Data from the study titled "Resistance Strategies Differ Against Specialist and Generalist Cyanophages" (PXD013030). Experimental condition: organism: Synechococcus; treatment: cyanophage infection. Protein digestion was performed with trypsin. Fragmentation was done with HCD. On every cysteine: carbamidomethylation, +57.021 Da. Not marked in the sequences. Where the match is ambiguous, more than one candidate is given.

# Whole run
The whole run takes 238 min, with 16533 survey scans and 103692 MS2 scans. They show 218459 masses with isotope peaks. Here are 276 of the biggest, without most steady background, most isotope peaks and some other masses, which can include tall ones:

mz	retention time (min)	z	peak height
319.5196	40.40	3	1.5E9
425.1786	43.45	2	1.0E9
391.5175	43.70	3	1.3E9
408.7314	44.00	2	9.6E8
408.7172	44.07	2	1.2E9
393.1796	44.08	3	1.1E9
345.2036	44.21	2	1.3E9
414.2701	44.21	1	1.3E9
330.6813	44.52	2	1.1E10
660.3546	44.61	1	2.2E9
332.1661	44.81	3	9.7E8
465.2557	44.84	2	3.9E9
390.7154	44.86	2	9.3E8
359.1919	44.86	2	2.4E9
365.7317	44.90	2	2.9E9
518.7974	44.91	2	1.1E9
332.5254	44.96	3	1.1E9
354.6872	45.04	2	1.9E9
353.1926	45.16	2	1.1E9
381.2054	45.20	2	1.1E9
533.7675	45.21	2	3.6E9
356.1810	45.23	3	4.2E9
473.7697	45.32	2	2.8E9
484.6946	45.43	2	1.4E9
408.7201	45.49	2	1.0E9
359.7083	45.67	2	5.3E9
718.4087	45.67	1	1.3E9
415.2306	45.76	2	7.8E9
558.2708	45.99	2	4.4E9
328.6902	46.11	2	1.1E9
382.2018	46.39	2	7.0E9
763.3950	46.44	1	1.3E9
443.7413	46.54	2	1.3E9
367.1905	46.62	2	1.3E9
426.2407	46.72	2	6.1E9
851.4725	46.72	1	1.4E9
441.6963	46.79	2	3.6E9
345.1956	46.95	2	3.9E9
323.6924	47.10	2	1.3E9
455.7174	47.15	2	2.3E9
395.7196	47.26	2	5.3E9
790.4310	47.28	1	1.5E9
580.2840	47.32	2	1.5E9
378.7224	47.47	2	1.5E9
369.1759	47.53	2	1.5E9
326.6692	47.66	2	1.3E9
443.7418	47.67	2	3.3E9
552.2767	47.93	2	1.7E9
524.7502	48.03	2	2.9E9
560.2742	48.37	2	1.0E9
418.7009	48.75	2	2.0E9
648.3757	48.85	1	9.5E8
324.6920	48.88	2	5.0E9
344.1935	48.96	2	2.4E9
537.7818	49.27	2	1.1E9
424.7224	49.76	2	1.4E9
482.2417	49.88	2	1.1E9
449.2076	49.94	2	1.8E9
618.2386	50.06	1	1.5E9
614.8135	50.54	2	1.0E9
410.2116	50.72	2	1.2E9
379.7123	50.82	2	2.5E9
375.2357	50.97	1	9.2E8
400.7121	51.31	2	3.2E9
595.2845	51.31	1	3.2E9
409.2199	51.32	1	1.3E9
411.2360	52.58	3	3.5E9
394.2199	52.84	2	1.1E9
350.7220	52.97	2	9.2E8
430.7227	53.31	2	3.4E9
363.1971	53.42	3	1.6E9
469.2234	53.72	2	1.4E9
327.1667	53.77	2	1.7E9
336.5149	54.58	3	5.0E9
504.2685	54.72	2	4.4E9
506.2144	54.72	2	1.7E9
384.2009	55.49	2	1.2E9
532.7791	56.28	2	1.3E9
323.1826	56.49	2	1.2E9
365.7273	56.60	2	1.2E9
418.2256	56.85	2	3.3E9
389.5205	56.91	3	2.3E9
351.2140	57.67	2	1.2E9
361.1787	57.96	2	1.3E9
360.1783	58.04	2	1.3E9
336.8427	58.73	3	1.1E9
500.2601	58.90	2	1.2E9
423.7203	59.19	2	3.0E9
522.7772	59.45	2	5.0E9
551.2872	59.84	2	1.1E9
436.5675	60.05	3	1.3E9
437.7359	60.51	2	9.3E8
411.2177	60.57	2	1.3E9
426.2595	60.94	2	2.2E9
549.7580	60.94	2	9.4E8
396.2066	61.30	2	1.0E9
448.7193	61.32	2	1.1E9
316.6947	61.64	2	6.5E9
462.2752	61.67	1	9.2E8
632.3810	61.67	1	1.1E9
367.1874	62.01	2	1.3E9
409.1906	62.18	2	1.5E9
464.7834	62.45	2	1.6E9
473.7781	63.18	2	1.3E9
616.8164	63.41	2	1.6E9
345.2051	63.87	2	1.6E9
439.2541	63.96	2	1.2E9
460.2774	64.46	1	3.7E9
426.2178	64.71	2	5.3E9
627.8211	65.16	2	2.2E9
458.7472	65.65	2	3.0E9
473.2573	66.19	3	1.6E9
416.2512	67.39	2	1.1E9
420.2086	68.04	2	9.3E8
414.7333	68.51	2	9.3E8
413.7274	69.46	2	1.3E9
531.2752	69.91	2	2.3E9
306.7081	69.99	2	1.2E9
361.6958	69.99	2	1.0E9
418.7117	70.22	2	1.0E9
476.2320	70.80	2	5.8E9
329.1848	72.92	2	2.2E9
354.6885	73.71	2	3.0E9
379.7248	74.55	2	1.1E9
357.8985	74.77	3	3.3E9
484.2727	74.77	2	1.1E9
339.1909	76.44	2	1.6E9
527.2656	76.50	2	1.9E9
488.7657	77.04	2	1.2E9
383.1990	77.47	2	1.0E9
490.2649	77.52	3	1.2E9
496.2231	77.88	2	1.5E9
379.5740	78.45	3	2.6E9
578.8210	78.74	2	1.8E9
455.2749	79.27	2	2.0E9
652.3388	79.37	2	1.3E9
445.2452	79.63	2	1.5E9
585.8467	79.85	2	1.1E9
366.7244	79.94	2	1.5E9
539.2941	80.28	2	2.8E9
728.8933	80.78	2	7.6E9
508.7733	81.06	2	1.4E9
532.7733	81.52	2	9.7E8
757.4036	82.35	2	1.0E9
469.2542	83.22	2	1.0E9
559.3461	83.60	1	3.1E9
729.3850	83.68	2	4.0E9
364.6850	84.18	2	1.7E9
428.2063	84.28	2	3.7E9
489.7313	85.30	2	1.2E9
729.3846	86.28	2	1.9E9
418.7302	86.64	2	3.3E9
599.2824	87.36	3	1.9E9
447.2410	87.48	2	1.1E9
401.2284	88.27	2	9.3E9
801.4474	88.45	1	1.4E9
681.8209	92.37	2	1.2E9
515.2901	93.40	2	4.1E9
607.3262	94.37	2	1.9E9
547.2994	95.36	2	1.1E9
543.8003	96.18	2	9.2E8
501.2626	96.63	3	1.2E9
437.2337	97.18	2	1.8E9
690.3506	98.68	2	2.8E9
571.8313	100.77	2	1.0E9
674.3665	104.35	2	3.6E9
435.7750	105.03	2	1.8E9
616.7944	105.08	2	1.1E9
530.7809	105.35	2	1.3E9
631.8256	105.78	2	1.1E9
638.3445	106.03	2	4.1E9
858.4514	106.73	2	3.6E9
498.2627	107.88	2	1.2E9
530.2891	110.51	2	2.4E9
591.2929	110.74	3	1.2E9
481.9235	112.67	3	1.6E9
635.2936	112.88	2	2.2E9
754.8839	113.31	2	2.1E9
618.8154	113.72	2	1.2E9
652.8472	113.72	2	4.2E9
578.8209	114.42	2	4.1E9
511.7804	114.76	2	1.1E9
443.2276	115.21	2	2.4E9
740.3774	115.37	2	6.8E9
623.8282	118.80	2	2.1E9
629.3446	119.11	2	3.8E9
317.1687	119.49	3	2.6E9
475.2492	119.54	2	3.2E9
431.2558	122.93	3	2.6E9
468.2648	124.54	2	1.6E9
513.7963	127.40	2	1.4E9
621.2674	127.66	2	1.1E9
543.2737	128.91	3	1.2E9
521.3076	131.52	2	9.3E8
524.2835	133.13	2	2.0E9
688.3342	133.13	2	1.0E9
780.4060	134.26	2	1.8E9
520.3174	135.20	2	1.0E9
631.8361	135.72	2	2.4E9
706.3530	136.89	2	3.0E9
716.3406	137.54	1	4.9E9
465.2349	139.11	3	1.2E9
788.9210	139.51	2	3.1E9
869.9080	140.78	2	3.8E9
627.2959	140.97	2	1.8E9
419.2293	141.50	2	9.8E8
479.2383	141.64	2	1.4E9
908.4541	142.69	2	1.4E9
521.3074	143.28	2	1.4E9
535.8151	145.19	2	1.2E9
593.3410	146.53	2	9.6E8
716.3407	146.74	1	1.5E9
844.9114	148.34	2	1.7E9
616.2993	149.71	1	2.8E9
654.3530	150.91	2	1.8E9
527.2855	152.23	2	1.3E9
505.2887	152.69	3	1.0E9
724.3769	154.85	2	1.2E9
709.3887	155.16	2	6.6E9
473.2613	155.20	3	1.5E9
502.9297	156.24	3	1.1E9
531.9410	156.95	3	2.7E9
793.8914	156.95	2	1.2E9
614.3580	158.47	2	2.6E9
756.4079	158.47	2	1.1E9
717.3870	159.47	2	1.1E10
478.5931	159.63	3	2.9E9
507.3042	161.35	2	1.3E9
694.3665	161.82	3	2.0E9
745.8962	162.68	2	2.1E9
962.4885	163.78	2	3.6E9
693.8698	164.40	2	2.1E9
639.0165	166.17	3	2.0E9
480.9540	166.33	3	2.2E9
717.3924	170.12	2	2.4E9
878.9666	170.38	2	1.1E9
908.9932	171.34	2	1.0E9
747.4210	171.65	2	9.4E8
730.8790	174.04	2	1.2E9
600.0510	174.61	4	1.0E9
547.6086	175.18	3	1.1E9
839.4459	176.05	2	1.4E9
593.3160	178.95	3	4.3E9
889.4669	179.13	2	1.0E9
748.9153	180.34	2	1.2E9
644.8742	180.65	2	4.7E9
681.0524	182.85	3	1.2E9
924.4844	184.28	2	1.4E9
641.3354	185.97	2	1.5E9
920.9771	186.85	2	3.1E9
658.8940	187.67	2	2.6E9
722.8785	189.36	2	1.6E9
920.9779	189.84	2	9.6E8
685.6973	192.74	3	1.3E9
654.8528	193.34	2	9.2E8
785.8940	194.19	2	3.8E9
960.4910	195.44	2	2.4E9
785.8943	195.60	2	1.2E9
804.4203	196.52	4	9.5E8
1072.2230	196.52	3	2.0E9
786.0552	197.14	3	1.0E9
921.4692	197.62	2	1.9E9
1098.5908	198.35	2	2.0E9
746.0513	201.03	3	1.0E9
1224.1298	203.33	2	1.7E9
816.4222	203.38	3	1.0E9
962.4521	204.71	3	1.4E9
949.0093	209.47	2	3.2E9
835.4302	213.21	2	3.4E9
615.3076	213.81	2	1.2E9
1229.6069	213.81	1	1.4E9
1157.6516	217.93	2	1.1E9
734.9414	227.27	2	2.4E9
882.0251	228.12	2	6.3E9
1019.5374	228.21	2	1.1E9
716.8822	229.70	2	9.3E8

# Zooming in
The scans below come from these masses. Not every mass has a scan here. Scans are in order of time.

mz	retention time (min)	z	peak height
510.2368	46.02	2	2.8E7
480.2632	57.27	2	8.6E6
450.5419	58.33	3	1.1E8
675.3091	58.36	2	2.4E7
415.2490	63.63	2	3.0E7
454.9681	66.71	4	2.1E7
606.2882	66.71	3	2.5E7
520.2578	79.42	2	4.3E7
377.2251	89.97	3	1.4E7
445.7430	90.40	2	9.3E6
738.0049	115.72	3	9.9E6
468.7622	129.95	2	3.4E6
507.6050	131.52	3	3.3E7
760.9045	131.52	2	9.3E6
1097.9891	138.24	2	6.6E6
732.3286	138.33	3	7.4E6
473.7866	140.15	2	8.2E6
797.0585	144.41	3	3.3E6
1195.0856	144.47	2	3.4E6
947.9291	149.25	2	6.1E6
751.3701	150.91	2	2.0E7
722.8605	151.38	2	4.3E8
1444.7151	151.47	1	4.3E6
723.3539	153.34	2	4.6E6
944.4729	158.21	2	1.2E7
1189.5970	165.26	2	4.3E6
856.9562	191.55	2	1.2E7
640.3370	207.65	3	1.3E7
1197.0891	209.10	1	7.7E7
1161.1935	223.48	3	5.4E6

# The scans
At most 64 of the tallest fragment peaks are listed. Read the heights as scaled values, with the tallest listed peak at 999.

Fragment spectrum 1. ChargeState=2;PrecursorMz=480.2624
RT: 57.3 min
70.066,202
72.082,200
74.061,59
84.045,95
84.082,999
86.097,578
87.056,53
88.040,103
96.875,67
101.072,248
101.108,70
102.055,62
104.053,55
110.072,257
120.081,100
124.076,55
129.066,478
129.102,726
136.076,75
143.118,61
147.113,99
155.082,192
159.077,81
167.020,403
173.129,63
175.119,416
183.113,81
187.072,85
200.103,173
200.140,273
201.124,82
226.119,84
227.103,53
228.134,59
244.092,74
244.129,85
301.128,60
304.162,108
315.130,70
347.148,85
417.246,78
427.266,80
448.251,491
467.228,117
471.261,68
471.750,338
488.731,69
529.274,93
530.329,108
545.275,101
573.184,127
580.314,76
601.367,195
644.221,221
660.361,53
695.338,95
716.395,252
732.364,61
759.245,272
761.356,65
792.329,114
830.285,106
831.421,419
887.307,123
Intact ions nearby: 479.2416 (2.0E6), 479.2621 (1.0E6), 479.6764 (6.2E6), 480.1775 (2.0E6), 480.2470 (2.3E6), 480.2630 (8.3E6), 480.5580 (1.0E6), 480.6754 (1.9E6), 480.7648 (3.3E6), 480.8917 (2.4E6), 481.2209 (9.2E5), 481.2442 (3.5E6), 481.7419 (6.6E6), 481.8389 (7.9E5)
Top candidate: KDDALIER
Estimated confidence: high, 99%
Peak labels:
175.119	y1 +R
304.162	y2 +E
417.246	y3 +I
530.329	y4 +L
601.367	y5 +A
716.395	y6 +D
831.421	y7 +D
244.129	b2 +KD
226.119	b2-H2O
227.103	b2-NH3
101.108	a1
471.261	precursor-H2O 2+
471.750	precursor-NH3 2+
84.045	imm E-H2O
84.082	imm K-NH3
86.097	imm L/I
88.040	imm D
102.055	imm E

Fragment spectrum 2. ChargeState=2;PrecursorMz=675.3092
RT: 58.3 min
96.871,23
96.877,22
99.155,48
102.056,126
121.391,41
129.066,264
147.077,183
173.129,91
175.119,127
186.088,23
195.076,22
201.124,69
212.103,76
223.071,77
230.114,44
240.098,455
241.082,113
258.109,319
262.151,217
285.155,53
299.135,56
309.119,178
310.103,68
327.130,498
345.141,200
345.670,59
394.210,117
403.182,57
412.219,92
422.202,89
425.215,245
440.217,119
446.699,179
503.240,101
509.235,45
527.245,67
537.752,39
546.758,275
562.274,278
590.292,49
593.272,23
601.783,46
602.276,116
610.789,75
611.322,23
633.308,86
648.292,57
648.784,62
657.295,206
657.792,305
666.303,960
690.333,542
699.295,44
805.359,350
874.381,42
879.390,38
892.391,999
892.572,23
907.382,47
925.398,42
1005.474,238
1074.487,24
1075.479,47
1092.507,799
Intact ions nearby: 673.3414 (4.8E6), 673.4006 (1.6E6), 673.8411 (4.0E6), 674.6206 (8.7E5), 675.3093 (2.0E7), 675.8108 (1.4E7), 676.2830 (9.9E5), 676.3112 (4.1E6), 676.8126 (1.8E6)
Top candidate: EQSLSDGAHYSR
Estimated confidence: high, 99%
Peak labels:
175.119	y1 +R
262.151	y2 +S
425.215	y3 +Y
562.274	y4 +H
633.308	y5 +A
690.333	y6 +G
345.670	y6 2+
805.359	y7 +D
403.182	y7 2+
892.391	y8 +S
446.699	y8 2+
1005.474	y9 +L
503.240	y9 2+
1092.507	y10 +S
546.758	y10 2+
610.789	y11 2+ +Q
258.109	b2 +EQ
345.141	b3 +S
925.398	b9
874.381	y8-H2O
1074.487	y10-H2O
1075.479	y10-NH3
537.752	y10-H2O 2+
601.783	y11-H2O 2+
602.276	y11-NH3 2+
240.098	b2-H2O
241.082	b2-NH3
327.130	b3-H2O
440.217	b4-H2O
527.245	b5-H2O
699.295	b7-H2O
907.382	b9-H2O
102.056	a1
230.114	a2
666.303	precursor-H2O 2+
129.066	internal GA
173.129	internal SL-CO
201.124	internal SL

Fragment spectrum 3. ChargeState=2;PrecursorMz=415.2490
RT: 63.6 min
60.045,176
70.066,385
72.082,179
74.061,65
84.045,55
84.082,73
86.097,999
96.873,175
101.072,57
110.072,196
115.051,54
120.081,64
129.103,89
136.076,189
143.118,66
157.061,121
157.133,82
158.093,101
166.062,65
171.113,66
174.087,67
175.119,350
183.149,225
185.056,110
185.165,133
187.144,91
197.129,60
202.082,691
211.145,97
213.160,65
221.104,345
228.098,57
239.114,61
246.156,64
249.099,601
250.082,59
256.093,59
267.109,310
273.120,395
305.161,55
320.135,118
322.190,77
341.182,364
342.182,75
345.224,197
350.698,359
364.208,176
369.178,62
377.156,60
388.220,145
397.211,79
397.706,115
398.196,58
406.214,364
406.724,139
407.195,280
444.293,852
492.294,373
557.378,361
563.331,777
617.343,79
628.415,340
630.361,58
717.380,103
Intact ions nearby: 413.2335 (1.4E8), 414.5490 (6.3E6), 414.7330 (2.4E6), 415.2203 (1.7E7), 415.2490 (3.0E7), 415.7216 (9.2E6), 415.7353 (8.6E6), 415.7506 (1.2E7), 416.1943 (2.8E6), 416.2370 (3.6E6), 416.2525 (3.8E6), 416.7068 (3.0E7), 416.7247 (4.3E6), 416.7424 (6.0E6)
Top candidate: SNAIVVAR
Estimated confidence: high, 99%
Peak labels:
175.119	y1 +R
246.156	y2 +A
345.224	y3 +V
444.293	y4 +V
557.378	y5 +I
628.415	y6 +A
202.082	b2 +SN
273.120	b3 +A
158.093	y1-NH3
185.056	b2-NH3
256.093	b3-NH3
369.178	b4-NH3
60.045	a1
174.087	a2
72.082	imm V
86.097	imm L/I

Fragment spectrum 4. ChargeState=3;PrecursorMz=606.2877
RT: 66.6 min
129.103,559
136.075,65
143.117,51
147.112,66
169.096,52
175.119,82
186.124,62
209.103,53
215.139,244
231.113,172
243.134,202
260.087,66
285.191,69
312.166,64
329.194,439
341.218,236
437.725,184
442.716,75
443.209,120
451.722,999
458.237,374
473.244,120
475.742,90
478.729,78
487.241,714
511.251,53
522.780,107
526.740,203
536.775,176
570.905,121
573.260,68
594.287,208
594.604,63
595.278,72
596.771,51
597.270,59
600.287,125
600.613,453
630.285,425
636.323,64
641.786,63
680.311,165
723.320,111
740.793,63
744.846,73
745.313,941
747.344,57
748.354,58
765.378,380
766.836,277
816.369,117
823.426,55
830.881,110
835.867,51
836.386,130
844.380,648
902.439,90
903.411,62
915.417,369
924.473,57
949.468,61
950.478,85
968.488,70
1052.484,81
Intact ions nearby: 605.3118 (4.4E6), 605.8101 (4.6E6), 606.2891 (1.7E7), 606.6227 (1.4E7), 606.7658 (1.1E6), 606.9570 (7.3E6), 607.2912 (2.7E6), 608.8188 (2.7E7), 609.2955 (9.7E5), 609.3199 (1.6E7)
Top candidate: KGVSYTEHAVDGDEPGR
Estimated confidence: high, 99%
Peak labels:
175.119	y1 +R
329.194	y3 +PG
458.237	y4 +E
573.260	y5 +D
630.285	y6 +G
745.313	y7 +D
844.380	y8 +V
915.417	y9 +A
1052.484	y10 +H
526.740	y10 2+
641.786	y12 2+ +TE
723.320	y13 2+ +Y
766.836	y14 2+ +S
816.369	y15 2+ +V
186.124	b2 +KG
285.191	b3 +V
765.378	b7
902.439	b8 +H
451.722	b8 2+
487.241	b9 2+ +A
536.775	b10 2+ +V
594.287	b11 2+ +D
680.311	b13 2+ +GD
312.166	y3-NH3
835.867	y16-H2O 2+
169.096	b2-NH3
748.354	b7-NH3
442.716	b8-H2O 2+
443.209	b8-NH3 2+
478.729	b9-NH3 2+
600.287	precursor-H2O 3+
600.613	precursor-NH3 3+
209.103	internal HA
136.075	imm Y

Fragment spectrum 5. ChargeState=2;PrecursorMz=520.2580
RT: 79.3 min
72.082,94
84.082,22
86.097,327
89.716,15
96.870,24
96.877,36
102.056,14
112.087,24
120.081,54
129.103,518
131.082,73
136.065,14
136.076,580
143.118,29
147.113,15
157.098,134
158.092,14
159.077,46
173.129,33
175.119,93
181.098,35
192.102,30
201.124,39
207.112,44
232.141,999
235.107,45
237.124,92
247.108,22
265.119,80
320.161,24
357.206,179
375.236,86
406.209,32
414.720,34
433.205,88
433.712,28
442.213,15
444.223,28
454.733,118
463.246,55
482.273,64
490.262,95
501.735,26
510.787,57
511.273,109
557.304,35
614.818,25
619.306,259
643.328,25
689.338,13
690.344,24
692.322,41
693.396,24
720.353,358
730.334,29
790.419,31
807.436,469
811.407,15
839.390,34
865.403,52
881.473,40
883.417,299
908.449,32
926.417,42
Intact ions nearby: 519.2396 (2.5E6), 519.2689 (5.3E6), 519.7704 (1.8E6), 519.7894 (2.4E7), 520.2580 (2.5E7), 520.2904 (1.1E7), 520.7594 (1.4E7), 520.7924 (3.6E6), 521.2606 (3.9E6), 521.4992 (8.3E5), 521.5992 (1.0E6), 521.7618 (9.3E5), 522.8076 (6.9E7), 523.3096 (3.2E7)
Top candidate: GVYTEDSIR
Estimated confidence: high, 99%
Peak labels:
175.119	y1 +R
375.236	y3 +SI
490.262	y4 +D
619.306	y5 +E
720.353	y6 +T
883.417	y7 +Y
442.213	y7 2+
157.098	b2 +GV
320.161	b3 +Y
865.403	b8
158.092	y1-NH3
237.124	y4-NH3 2+
433.205	y7-H2O 2+
129.103	a2
173.129	internal SI-CO
201.124	internal SI
247.108	internal YT-H2O
265.119	internal YT
72.082	imm V
86.097	imm L/I
102.056	imm E
112.087	imm R-NH3
136.076	imm Y

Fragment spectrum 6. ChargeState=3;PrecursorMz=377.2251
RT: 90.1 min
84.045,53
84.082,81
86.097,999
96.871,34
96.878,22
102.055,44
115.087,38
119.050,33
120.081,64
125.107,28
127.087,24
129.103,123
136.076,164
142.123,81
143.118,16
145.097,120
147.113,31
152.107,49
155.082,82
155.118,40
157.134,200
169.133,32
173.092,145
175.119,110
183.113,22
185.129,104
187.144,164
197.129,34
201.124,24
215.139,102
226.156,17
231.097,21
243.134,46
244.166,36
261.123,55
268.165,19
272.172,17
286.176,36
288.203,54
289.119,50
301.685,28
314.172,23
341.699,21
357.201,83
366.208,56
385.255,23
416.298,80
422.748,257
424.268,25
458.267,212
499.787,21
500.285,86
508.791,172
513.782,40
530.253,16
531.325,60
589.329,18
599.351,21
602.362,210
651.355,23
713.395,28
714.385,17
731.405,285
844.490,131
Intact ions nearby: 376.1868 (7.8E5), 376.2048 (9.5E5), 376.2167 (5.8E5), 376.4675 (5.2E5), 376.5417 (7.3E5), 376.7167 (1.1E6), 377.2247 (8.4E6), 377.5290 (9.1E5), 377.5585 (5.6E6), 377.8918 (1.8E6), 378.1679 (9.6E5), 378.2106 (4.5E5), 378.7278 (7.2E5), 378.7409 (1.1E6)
Top candidate: LTALEADKIR
Estimated confidence: high, 99%
Peak labels:
175.119	y1 +R
288.203	y2 +I
416.298	y3 +K
531.325	y4 +D
602.362	y5 +A
301.685	y5 2+
731.405	y6 +E
366.208	y6 2+
844.490	y7 +L
422.748	y7 2+
458.267	y8 2+ +A
508.791	y9 2+ +T
215.139	b2 +LT
286.176	b3 +A
713.395	y6-H2O
714.385	y6-NH3
357.201	y6-H2O 2+
499.787	y9-H2O 2+
197.129	b2-H2O
268.165	b3-H2O
187.144	a2
145.097	internal TA-CO
155.082	internal TA-H2O
157.134	internal AL-CO
173.092	internal TA
185.129	internal AL
243.134	internal LE
314.172	internal ALE
84.045	imm E-H2O
84.082	imm K-NH3
86.097	imm L/I
102.055	imm E

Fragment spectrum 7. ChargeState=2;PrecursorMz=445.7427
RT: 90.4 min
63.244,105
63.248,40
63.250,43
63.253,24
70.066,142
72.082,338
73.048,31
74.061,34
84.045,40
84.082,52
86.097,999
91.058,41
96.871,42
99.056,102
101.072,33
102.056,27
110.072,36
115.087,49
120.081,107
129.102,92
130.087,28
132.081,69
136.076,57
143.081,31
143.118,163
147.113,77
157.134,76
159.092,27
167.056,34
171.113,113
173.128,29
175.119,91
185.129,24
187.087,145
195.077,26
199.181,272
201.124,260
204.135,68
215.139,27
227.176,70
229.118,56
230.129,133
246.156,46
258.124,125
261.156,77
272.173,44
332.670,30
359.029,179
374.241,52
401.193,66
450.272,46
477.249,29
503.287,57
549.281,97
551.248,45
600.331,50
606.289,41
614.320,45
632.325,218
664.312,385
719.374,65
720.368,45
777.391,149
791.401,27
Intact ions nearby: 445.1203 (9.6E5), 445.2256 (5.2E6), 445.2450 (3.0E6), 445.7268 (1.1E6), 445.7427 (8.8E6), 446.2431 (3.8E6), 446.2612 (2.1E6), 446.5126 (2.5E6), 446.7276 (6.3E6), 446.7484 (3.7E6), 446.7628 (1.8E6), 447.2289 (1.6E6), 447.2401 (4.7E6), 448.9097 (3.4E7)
Top candidate: ILDCTLR
Estimated confidence: fairly high, 95%
Peak labels:
175.119	y1 +R
549.281	y4 +CTL
664.312	y5 +D
777.391	y6 +L
227.176	b2 +IL
199.181	a2
74.061	imm T
86.097	imm L/I

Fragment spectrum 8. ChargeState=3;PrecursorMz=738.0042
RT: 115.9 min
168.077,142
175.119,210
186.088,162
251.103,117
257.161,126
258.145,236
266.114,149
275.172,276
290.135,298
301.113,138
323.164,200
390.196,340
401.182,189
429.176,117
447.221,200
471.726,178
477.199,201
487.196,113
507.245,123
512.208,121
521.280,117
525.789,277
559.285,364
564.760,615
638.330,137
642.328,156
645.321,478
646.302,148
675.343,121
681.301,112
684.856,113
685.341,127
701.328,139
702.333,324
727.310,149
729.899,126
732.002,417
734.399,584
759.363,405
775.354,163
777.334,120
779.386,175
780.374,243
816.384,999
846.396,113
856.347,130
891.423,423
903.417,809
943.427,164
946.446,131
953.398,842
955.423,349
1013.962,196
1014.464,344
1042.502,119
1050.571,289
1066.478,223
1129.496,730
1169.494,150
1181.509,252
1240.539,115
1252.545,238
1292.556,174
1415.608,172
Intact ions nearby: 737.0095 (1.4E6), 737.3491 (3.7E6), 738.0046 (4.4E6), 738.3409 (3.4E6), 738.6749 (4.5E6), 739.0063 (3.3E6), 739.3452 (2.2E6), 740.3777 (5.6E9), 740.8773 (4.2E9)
Top candidate: QGPYTLHYADYSGGGPTGDQK
Estimated confidence: high, 99%
Peak labels:
275.172	y2 +QK
390.196	y3 +D
447.221	y4 +G
645.321	y6 +PT
323.164	y6 2+
759.363	y8 +GG
816.384	y9 +G
903.417	y10 +S
1066.478	y11 +Y
1181.509	y12 +D
1252.545	y13 +A
1415.608	y14 +Y
1013.962	y19 2+
186.088	b2 +QG
257.161	y2-H2O
258.145	y2-NH3
168.077	b2-H2O
266.114	b3-NH3
429.176	b4-NH3
642.328	b6-H2O
779.386	b7-H2O
780.374	b7-NH3
943.427	b8-NH3
471.726	b8-H2O 2+
1014.464	b9-NH3
507.245	b9-H2O 2+
1129.496	b10-NH3
564.760	b10-H2O 2+
1292.556	b11-NH3
732.002	precursor-H2O 3+
251.103	internal YS
487.196	internal HYAD
Looks chimeric with: DGQQFSQELSDKATDPDTAR [z=3] - y1 175.119, b3 301.113, y5 559.285, y7 775.354, y8 846.396

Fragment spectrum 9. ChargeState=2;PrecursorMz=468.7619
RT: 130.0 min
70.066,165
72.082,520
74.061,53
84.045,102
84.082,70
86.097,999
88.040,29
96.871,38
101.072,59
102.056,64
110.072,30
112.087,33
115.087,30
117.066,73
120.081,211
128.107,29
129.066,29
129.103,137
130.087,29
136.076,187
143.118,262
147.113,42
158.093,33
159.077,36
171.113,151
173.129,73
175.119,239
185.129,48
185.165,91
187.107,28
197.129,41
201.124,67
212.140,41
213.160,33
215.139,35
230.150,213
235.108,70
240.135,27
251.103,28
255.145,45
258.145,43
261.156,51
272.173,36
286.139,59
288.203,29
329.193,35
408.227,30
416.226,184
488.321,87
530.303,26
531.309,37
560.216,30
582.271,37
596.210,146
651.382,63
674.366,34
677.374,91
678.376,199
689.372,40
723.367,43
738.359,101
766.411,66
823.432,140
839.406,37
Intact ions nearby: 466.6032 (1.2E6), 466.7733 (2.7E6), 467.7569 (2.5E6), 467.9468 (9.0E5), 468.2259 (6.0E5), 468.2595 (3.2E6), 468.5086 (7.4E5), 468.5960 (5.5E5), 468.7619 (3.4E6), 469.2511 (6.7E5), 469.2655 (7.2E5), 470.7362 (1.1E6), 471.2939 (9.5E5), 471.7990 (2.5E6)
Top candidate: LGDYSLLR
Estimated confidence: fairly high, 90%
Competing matches: LGDYSILR - very low, 10%
I/L variants: identical fragment masses.
Peak labels (top candidate):
175.119	y1 +R
288.203	y2 +L
488.321	y4 +SL
651.382	y5 +Y
766.411	y6 +D
823.432	y7 +G
171.113	b2 +LG
286.139	b3 +D
158.093	y1-NH3
143.118	a2
258.145	a3
86.097	imm L/I
88.040	imm D
112.087	imm R-NH3
136.076	imm Y

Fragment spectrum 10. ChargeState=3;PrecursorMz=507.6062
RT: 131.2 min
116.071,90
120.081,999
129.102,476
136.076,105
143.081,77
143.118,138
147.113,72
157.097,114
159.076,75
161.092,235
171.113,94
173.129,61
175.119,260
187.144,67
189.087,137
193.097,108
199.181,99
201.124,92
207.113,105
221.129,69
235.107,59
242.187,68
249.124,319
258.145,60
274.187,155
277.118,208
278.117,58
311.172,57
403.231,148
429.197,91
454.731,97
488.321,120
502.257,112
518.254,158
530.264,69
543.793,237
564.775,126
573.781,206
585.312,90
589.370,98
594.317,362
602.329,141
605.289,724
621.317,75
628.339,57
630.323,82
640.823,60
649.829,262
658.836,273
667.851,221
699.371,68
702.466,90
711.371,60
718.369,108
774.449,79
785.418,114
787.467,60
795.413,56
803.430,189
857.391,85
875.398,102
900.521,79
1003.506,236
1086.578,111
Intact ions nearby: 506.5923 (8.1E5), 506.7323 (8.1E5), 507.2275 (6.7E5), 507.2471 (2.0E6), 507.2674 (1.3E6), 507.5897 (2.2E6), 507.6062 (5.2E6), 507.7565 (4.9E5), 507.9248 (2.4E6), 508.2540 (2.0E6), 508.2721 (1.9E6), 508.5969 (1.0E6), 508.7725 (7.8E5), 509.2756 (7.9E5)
Top candidate: FELKPSTISDEVR
Estimated confidence: high, 99%
Peak labels:
175.119	y1 +R
274.187	y2 +V
403.231	y3 +E
518.254	y4 +D
605.289	y5 +S
718.369	y6 +I
1003.506	y9 +PST
502.257	y9 2+
277.118	b2 +FE
803.430	b7
785.418	b7-H2O
249.124	a2
120.081	imm F

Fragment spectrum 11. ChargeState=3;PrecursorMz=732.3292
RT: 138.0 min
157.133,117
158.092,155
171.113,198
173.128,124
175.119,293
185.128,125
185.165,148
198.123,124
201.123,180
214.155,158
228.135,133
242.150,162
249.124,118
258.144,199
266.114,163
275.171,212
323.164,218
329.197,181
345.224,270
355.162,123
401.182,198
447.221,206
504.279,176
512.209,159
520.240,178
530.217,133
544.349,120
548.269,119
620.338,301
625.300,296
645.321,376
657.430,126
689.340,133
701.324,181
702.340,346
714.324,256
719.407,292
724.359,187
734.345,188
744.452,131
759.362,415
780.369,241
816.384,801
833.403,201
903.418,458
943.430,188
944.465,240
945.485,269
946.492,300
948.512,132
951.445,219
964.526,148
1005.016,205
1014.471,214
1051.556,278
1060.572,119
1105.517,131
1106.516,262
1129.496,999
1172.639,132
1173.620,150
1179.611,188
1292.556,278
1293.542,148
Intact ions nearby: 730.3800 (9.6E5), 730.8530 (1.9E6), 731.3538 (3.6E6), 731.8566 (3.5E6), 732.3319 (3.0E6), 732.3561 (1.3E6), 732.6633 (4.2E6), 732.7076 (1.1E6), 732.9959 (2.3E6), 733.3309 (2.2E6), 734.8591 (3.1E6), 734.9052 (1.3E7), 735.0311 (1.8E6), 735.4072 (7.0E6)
Relative to scan 8, this peptide measures about 17.02 Da lighter. The peaks in common include scan 8's y2, y4, y6, y6 2+, y8, y9 and y10.
Top candidate: (-17.03)-QGPYTLHYADYSGGGPTGDQK
Estimated confidence: high, 99%
Peak labels:
275.171	y2 +QK
447.221	y4 +GD
548.269	y5 +T
645.321	y6 +P
323.164	y6 2+
702.340	y7 +G
759.362	y8 +G
816.384	y9 +G
903.418	y10 +S
266.114	b3 +(-17.03)-QGP
780.369	b7
943.430	b8 +Y
1014.471	b9 +A
1129.496	b10 +D
1292.556	b11 +Y
258.144	y2-NH3
512.209	b5-H2O
625.300	b6-H2O

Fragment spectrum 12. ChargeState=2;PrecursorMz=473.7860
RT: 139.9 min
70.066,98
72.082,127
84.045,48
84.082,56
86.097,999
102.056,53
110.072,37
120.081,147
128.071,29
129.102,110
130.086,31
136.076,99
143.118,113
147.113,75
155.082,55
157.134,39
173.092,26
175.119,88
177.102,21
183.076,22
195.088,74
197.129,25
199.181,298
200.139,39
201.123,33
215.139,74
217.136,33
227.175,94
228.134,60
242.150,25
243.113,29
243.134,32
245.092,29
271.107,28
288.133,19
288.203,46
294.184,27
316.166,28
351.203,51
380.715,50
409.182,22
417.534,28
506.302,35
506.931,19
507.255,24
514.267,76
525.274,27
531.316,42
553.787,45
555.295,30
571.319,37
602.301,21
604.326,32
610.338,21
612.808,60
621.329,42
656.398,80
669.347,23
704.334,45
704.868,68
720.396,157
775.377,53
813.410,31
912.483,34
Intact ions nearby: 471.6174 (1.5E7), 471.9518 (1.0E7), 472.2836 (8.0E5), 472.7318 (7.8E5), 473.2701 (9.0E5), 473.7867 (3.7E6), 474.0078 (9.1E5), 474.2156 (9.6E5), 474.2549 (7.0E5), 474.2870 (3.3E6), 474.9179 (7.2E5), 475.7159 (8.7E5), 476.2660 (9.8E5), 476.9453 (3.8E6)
Top candidate: LIVDLM(+15.99)VK
Estimated confidence: high, 99%
Peak labels:
147.113	y1 +K
506.302	y4 +LM(+15.99)V
621.329	y5 +D
720.396	y6 +V
227.175	b2 +LI
129.102	y1-H2O
130.086	y1-NH3
656.398	y6-CH4SO
199.181	a2
72.082	imm V
84.082	imm K-NH3
86.097	imm L/I

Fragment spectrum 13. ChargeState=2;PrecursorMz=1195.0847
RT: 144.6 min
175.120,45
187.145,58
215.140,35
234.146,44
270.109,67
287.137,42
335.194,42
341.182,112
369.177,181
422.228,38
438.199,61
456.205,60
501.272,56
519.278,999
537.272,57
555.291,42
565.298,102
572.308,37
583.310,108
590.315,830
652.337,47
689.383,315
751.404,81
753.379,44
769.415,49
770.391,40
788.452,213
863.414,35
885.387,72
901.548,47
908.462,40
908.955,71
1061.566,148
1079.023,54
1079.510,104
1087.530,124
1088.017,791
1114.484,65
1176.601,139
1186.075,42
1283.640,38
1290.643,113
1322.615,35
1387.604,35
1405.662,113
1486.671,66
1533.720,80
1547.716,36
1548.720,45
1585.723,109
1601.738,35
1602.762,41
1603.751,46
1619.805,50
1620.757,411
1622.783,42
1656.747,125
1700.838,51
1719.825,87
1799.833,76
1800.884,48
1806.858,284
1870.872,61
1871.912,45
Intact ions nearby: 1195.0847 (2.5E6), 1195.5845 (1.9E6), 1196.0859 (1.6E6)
Top candidate: TLPDGVSVSQDNN(+0.98)CIVVAPSTSK
Estimated confidence: high, 98%
Peak labels:
234.146	y2 +SK
335.194	y3 +T
422.228	y4 +S
519.278	y5 +P
590.315	y6 +A
689.383	y7 +V
788.452	y8 +V
901.548	y9 +I
1061.566	y10 +C
1176.601	y11 +N(+0.98)
1290.643	y12 +N
1405.662	y13 +D
1533.720	y14 +Q
1620.757	y15 +S
1719.825	y16 +V
1806.858	y17 +S
1088.017	y21 2+
215.140	b2 +TL
583.310	b6
769.415	b8 +SV
1601.738	b15
1799.833	b17 +VV
1870.872	b18 +A
501.272	y5-H2O
572.308	y6-H2O
1602.762	y15-H2O
1603.751	y15-NH3
1079.023	y21-H2O 2+
1079.510	y21-NH3 2+
565.298	b6-H2O
652.337	b7-H2O
751.404	b8-H2O
187.145	a2
1186.075	precursor-H2O 2+
270.109	internal PDG
369.177	internal PDGV

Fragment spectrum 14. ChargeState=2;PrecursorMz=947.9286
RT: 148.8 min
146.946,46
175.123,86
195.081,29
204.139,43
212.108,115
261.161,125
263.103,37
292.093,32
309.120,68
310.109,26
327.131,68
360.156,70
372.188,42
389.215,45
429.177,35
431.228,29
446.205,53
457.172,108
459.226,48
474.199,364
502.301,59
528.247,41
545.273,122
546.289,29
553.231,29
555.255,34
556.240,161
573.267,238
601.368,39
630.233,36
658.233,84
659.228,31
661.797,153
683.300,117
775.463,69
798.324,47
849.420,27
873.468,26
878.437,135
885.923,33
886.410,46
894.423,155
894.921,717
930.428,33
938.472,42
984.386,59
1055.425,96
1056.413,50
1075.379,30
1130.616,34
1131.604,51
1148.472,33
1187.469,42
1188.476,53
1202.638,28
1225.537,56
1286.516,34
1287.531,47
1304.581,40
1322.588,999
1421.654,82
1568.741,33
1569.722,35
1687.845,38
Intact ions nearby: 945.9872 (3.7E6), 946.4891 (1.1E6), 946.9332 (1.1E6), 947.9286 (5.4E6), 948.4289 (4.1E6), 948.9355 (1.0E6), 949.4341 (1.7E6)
Top candidate: unidentified

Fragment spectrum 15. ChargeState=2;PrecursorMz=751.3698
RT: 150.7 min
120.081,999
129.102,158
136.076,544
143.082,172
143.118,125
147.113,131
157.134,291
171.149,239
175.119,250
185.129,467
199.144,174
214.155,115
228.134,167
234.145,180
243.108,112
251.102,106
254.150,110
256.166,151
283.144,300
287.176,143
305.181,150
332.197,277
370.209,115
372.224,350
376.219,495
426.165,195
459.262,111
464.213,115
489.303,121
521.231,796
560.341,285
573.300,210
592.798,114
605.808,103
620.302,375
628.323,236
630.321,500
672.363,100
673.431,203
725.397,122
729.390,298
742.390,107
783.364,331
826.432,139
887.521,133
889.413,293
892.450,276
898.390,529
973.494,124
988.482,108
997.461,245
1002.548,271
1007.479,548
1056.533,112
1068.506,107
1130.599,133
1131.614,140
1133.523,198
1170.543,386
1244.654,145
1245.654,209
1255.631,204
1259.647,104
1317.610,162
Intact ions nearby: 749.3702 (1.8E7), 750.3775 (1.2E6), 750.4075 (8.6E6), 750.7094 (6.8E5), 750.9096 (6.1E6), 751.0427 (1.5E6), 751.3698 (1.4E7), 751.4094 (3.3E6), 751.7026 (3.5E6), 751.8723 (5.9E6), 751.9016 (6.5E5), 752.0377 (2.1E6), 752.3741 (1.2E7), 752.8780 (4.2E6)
Top candidate: unidentified

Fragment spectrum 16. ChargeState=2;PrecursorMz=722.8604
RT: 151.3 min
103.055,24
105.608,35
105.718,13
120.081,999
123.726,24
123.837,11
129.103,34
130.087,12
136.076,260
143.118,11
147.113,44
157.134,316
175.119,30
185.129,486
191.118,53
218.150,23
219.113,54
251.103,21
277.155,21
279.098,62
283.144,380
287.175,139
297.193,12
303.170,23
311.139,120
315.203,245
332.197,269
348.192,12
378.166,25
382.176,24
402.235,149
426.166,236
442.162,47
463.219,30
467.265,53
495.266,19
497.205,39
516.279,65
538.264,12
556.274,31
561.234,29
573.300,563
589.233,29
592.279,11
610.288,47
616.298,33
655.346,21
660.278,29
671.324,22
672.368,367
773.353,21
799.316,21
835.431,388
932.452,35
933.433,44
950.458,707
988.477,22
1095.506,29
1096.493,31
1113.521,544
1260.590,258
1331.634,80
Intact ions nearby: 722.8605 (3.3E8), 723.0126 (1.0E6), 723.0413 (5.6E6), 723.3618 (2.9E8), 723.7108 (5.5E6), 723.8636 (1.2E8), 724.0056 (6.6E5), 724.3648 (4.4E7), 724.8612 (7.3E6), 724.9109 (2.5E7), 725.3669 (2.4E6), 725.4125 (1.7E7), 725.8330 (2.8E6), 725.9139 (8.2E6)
Top candidate: LAFYDYVGNSPAK
Estimated confidence: high, 99%
Peak labels:
147.113	y1 +K
218.150	y2 +A
315.203	y3 +P
402.235	y4 +S
516.279	y5 +N
573.300	y6 +G
672.368	y7 +V
835.431	y8 +Y
950.458	y9 +D
1113.521	y10 +Y
1260.590	y11 +F
1331.634	y12 +A
185.129	b2 +LA
332.197	b3 +F
610.288	b5 +YD
773.353	b6 +Y
129.103	y1-H2O
130.087	y1-NH3
297.193	y3-H2O
556.274	y6-NH3
655.346	y7-NH3
932.452	y9-H2O
933.433	y9-NH3
1095.506	y10-H2O
1096.493	y10-NH3
592.279	b5-H2O
157.134	a2
191.118	internal AF-CO
219.113	internal AF
251.103	internal YD-CO
279.098	internal YD
283.144	internal FY-CO
311.139	internal FY
378.166	internal DYV
382.176	internal AFY
426.166	internal FYD
442.162	internal YDY
497.205	internal AFYD
589.233	internal FYDY
120.081	imm F
136.076	imm Y

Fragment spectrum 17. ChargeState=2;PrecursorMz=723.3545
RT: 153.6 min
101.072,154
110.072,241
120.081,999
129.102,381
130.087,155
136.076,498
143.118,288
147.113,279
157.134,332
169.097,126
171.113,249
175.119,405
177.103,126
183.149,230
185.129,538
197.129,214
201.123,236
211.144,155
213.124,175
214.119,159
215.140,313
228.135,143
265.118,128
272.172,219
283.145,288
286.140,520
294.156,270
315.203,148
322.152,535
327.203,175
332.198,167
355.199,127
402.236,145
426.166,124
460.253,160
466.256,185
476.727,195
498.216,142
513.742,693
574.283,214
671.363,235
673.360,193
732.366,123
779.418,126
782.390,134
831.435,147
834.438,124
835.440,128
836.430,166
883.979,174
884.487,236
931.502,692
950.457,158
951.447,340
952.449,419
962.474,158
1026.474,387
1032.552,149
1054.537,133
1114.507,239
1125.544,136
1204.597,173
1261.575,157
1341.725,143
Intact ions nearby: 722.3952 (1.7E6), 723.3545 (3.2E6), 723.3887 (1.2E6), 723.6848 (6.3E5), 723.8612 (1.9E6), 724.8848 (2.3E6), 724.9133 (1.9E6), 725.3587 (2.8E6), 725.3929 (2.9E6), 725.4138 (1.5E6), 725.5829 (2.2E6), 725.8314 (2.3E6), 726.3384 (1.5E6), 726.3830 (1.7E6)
Relative to scan 16, the neutral mass is about 0.99 Da heavier. The peaks in common include scan 16's b2, b3, y1, y3 and y4. Moved by the same mass: scan 16's y6 to 574.283, y9 to 951.447, y10 to 1114.507, y11 to 1261.575.
Top candidate: LAFYDYVGN(+0.98)SPAK
Estimated confidence: high, 98%
Peak labels:
147.113	y1 +K
315.203	y3 +PA
402.236	y4 +S
574.283	y6 +GN(+0.98)
951.447	y9 +DYV
1114.507	y10 +Y
1261.575	y11 +F
185.129	b2 +LA
332.198	b3 +F
129.102	y1-H2O
130.087	y1-NH3
201.123	y2-NH3
157.134	a2
426.166	internal FYD
120.081	imm F
136.076	imm Y

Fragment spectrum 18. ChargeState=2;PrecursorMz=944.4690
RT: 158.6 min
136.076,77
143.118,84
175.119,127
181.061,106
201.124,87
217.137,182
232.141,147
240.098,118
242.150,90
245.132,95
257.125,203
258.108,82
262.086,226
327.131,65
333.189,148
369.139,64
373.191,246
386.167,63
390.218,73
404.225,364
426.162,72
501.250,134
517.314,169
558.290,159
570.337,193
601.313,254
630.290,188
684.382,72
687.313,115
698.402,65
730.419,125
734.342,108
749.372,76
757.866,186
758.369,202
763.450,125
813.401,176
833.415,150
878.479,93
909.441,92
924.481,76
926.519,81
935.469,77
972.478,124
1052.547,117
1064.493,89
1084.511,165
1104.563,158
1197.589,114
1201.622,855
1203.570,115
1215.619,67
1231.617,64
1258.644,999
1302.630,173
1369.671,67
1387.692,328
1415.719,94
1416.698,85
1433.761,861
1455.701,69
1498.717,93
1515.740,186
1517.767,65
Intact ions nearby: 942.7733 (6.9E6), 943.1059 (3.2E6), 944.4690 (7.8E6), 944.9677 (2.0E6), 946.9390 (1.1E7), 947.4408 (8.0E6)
Top candidate: MLQQEGPPEDFVIATGR
Estimated confidence: high, 99%
Peak labels:
175.119	y1 +R
232.141	y2 +G
333.189	y3 +T
404.225	y4 +A
517.314	y5 +I
763.450	y7 +FV
878.479	y8 +D
1104.563	y10 +PE
1201.622	y11 +P
601.313	y11 2+
1258.644	y12 +G
1387.692	y13 +E
1515.740	y14 +Q
758.369	y14 2+
245.132	b2 +ML
373.191	b3 +Q
501.250	b4 +Q
630.290	b5 +E
687.313	b6 +G
1369.671	y13-H2O
1498.717	y14-NH3
749.372	y14-H2O 2+
813.401	y15-H2O 2+
217.137	a2
935.469	precursor-H2O 2+
240.098	internal QE-H2O
242.150	internal LQ
257.125	internal QQ
258.108	internal QE
386.167	internal QQE

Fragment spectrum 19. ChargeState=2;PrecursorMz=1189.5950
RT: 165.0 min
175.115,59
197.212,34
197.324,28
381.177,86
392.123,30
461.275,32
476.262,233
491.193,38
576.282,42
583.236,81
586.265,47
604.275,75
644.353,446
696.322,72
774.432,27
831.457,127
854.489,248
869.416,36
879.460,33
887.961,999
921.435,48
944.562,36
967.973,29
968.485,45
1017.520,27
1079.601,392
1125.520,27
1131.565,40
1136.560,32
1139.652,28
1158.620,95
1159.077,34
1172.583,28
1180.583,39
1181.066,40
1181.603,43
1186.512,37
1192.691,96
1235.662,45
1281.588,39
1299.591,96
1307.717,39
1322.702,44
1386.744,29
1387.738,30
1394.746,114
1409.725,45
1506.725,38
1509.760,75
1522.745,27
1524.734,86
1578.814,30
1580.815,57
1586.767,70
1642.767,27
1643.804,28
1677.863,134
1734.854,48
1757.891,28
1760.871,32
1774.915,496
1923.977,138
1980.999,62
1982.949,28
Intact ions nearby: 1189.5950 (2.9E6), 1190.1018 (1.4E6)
Top candidate: VLSSGCPPADSDLPQPLPAPGFR
Estimated confidence: high, 99%
Peak labels:
476.262	y4
644.353	y6 +PA
854.489	y8 +PL
1079.601	y10 +PQ
1192.691	y11 +L
1307.717	y12 +D
1394.746	y13 +S
1509.760	y14 +D
1580.815	y15 +A
1677.863	y16 +P
1774.915	y17 +P
887.961	y17 2+
967.973	y18 2+ +C
604.275	b6
869.416	b9 +PPA
1186.512	b12 +DSD
1299.591	b13 +L
1734.854	b17
1757.891	y17-NH3
879.460	y17-NH3 2+
586.265	b6-H2O
1281.588	b13-H2O
1982.949	b20-NH3
576.282	a6
1180.583	precursor-H2O 2+
381.177	internal PPAD
392.123	internal SSGC
583.236	internal PPADSD

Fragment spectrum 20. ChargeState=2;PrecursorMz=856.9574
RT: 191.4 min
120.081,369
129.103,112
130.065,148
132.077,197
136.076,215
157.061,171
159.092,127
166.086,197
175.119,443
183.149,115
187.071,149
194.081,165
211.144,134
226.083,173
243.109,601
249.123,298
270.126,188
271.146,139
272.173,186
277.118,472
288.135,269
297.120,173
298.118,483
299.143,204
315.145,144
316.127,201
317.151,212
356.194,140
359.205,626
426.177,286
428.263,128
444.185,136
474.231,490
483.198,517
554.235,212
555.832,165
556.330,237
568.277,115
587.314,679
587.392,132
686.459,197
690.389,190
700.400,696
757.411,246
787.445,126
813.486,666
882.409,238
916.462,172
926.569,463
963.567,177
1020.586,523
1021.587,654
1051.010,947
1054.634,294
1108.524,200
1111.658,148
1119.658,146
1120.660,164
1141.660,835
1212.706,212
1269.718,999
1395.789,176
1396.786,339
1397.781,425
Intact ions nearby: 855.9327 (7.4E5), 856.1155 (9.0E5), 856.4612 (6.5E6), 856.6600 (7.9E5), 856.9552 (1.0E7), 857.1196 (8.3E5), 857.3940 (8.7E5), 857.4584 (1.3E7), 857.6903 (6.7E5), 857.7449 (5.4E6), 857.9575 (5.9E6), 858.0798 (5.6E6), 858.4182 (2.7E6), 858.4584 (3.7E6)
Top candidate: EWQGASQLLLLDSPR
Estimated confidence: high, 99%
Peak labels:
175.119	y1 +R
272.173	y2 +P
359.205	y3 +S
474.231	y4 +D
587.314	y5 +L
700.400	y6 +L
813.486	y7 +L
926.569	y8 +L
1054.634	y9 +Q
1141.660	y10 +S
1212.706	y11 +A
1269.718	y12 +G
1397.781	y13 +Q
316.127	b2 +EW
444.185	b3 +Q
690.389	y13-H2O 2+
298.118	b2-H2O
426.177	b3-H2O
483.198	b4-H2O
554.235	b5-H2O
882.409	b8-H2O
288.135	a2
315.145	internal WQ
159.092	imm W

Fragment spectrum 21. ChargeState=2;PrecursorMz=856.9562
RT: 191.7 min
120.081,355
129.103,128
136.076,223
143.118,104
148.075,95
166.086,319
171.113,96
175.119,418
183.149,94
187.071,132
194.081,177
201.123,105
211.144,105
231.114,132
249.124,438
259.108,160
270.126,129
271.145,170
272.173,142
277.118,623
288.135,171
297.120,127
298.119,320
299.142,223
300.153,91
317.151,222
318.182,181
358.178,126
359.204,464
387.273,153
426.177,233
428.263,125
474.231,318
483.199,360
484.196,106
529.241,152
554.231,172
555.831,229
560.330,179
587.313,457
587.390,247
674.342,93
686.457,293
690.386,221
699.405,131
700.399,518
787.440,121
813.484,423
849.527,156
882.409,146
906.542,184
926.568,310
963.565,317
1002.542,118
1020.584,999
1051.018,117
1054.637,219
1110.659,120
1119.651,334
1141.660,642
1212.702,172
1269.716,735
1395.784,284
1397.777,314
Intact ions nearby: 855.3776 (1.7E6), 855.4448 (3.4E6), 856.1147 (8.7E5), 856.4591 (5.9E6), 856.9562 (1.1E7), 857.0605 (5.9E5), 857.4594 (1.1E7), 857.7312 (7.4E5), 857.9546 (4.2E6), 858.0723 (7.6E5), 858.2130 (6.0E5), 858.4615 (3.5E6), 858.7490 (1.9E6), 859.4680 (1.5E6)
The same precursor as scan 20 and at about the same time. Recurring here: scan 20's y6, y7, y8, y9, y10, y11, y12 and y13.
Top candidate: EWQGASQLLLLDSPR
Estimated confidence: high, 99%
Peak labels:
175.119	y1 +R
272.173	y2 +P
359.204	y3 +S
474.231	y4 +D
587.313	y5 +L
700.399	y6 +L
813.484	y7 +L
926.568	y8 +L
1054.637	y9 +Q
1141.660	y10 +S
1212.702	y11 +A
1269.716	y12 +G
1397.777	y13 +Q
690.386	y13-H2O 2+
298.119	b2-H2O
426.177	b3-H2O
483.199	b4-H2O
554.231	b5-H2O
882.409	b8-H2O
288.135	a2

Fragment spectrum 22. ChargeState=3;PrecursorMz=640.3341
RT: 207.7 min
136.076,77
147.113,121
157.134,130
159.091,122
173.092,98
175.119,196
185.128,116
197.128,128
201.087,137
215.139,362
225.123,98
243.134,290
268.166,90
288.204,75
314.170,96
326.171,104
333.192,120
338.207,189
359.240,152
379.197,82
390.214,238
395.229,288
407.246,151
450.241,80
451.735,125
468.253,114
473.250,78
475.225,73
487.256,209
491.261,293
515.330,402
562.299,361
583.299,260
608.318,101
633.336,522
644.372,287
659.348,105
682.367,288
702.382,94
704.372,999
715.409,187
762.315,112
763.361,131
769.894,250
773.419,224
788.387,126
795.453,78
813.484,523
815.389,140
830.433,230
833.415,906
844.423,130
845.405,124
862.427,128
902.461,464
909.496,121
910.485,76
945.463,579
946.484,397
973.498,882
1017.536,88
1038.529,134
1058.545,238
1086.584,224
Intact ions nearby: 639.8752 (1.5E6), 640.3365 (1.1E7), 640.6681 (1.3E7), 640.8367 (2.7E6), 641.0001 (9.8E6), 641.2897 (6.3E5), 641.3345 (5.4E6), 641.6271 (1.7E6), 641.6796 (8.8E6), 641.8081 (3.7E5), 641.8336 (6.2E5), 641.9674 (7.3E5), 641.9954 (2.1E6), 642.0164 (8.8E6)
Top candidate: KPLDFTAEALEAAATGWK
Estimated confidence: high, 99%
Peak labels:
147.113	y1 +K
333.192	y2 +W
390.214	y3 +G
491.261	y4 +T
562.299	y5 +A
633.336	y6 +A
704.372	y7 +A
833.415	y8 +E
1017.536	y10 +AL
702.382	b6
773.419	b7 +A
902.461	b8 +E
451.735	b8 2+
973.498	b9 +A
487.256	b9 2+
1086.584	b10 +L
608.318	b11 2+ +E
473.250	y4-H2O
157.134	internal AL-CO
173.092	internal TA
185.128	internal AL
201.087	internal AE
215.139	internal LE-CO
225.123	internal LE-H2O
243.134	internal LE
314.170	internal EAL
326.171	internal PLD
159.091	imm W

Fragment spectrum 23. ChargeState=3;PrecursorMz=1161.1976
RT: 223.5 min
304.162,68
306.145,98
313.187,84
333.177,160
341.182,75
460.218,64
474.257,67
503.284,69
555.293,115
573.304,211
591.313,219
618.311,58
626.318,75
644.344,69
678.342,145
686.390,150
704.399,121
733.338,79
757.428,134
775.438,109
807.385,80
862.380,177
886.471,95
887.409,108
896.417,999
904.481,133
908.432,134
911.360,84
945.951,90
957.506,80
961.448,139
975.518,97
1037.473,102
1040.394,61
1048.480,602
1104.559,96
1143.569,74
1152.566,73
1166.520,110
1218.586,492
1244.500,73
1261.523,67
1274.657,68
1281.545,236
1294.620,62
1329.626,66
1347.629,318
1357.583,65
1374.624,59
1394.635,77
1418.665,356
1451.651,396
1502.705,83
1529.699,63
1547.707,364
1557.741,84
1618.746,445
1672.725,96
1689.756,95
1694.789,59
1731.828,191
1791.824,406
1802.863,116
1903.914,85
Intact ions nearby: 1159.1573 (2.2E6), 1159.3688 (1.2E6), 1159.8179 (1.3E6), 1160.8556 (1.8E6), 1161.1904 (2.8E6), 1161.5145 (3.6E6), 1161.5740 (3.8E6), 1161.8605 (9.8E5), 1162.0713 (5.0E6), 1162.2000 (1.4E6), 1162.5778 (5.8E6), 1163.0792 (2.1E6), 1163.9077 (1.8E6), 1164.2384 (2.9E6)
Top candidate: GNDNWNNLEGFITDVPSGVGLDEETESSTVER isolated at M+1
Estimated confidence: fairly high, 90%
Peak labels:
304.162	y2 +ER
591.313	y5 +STV
678.342	y6 +S
807.385	y7 +E
908.432	y8 +T
1037.473	y9 +E
1166.520	y10 +E
1281.545	y11 +D
1394.635	y12 +L
1451.651	y13 +G
1791.824	y17
896.417	y17 2+
945.951	y18 2+ +V
1261.523	b11
1689.756	b15
573.304	y5-H2O
887.409	y17-H2O 2+
911.360	b8-NH3
1244.500	b11-NH3
1357.583	b12-NH3
1672.725	b15-NH3
341.182	internal VPSG

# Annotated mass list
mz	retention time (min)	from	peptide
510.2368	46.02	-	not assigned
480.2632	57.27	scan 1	KDDALIER
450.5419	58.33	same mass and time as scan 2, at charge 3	EQSLSDGAHYSR
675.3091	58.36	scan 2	EQSLSDGAHYSR
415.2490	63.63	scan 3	SNAIVVAR
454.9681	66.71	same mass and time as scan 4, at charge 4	KGVSYTEHAVDGDEPGR
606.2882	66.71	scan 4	KGVSYTEHAVDGDEPGR
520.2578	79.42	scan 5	GVYTEDSIR
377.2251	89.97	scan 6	LTALEADKIR
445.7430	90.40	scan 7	ILDCTLR
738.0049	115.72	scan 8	QGPYTLHYADYSGGGPTGDQK
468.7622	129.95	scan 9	LGDYSLLR
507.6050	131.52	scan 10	FELKPSTISDEVR
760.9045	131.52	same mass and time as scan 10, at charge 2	FELKPSTISDEVR
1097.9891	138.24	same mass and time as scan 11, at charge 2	(-17.03)-QGPYTLHYADYSGGGPTGDQK
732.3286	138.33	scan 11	(-17.03)-QGPYTLHYADYSGGGPTGDQK
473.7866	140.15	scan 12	LIVDLM(+15.99)VK
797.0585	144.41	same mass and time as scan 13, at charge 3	TLPDGVSVSQDNN(+0.98)CIVVAPSTSK
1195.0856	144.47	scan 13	TLPDGVSVSQDNN(+0.98)CIVVAPSTSK
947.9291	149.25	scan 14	not assigned
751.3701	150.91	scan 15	not assigned
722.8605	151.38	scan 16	LAFYDYVGNSPAK
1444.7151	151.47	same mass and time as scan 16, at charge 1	LAFYDYVGNSPAK
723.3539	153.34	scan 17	LAFYDYVGN(+0.98)SPAK
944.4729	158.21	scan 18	MLQQEGPPEDFVIATGR
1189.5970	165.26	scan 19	VLSSGCPPADSDLPQPLPAPGFR
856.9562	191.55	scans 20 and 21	EWQGASQLLLLDSPR
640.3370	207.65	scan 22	KPLDFTAEALEAAATGWK
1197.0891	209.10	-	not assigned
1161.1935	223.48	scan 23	GNDNWNNLEGFITDVPSGVGLDEETESSTVER isolated at M+1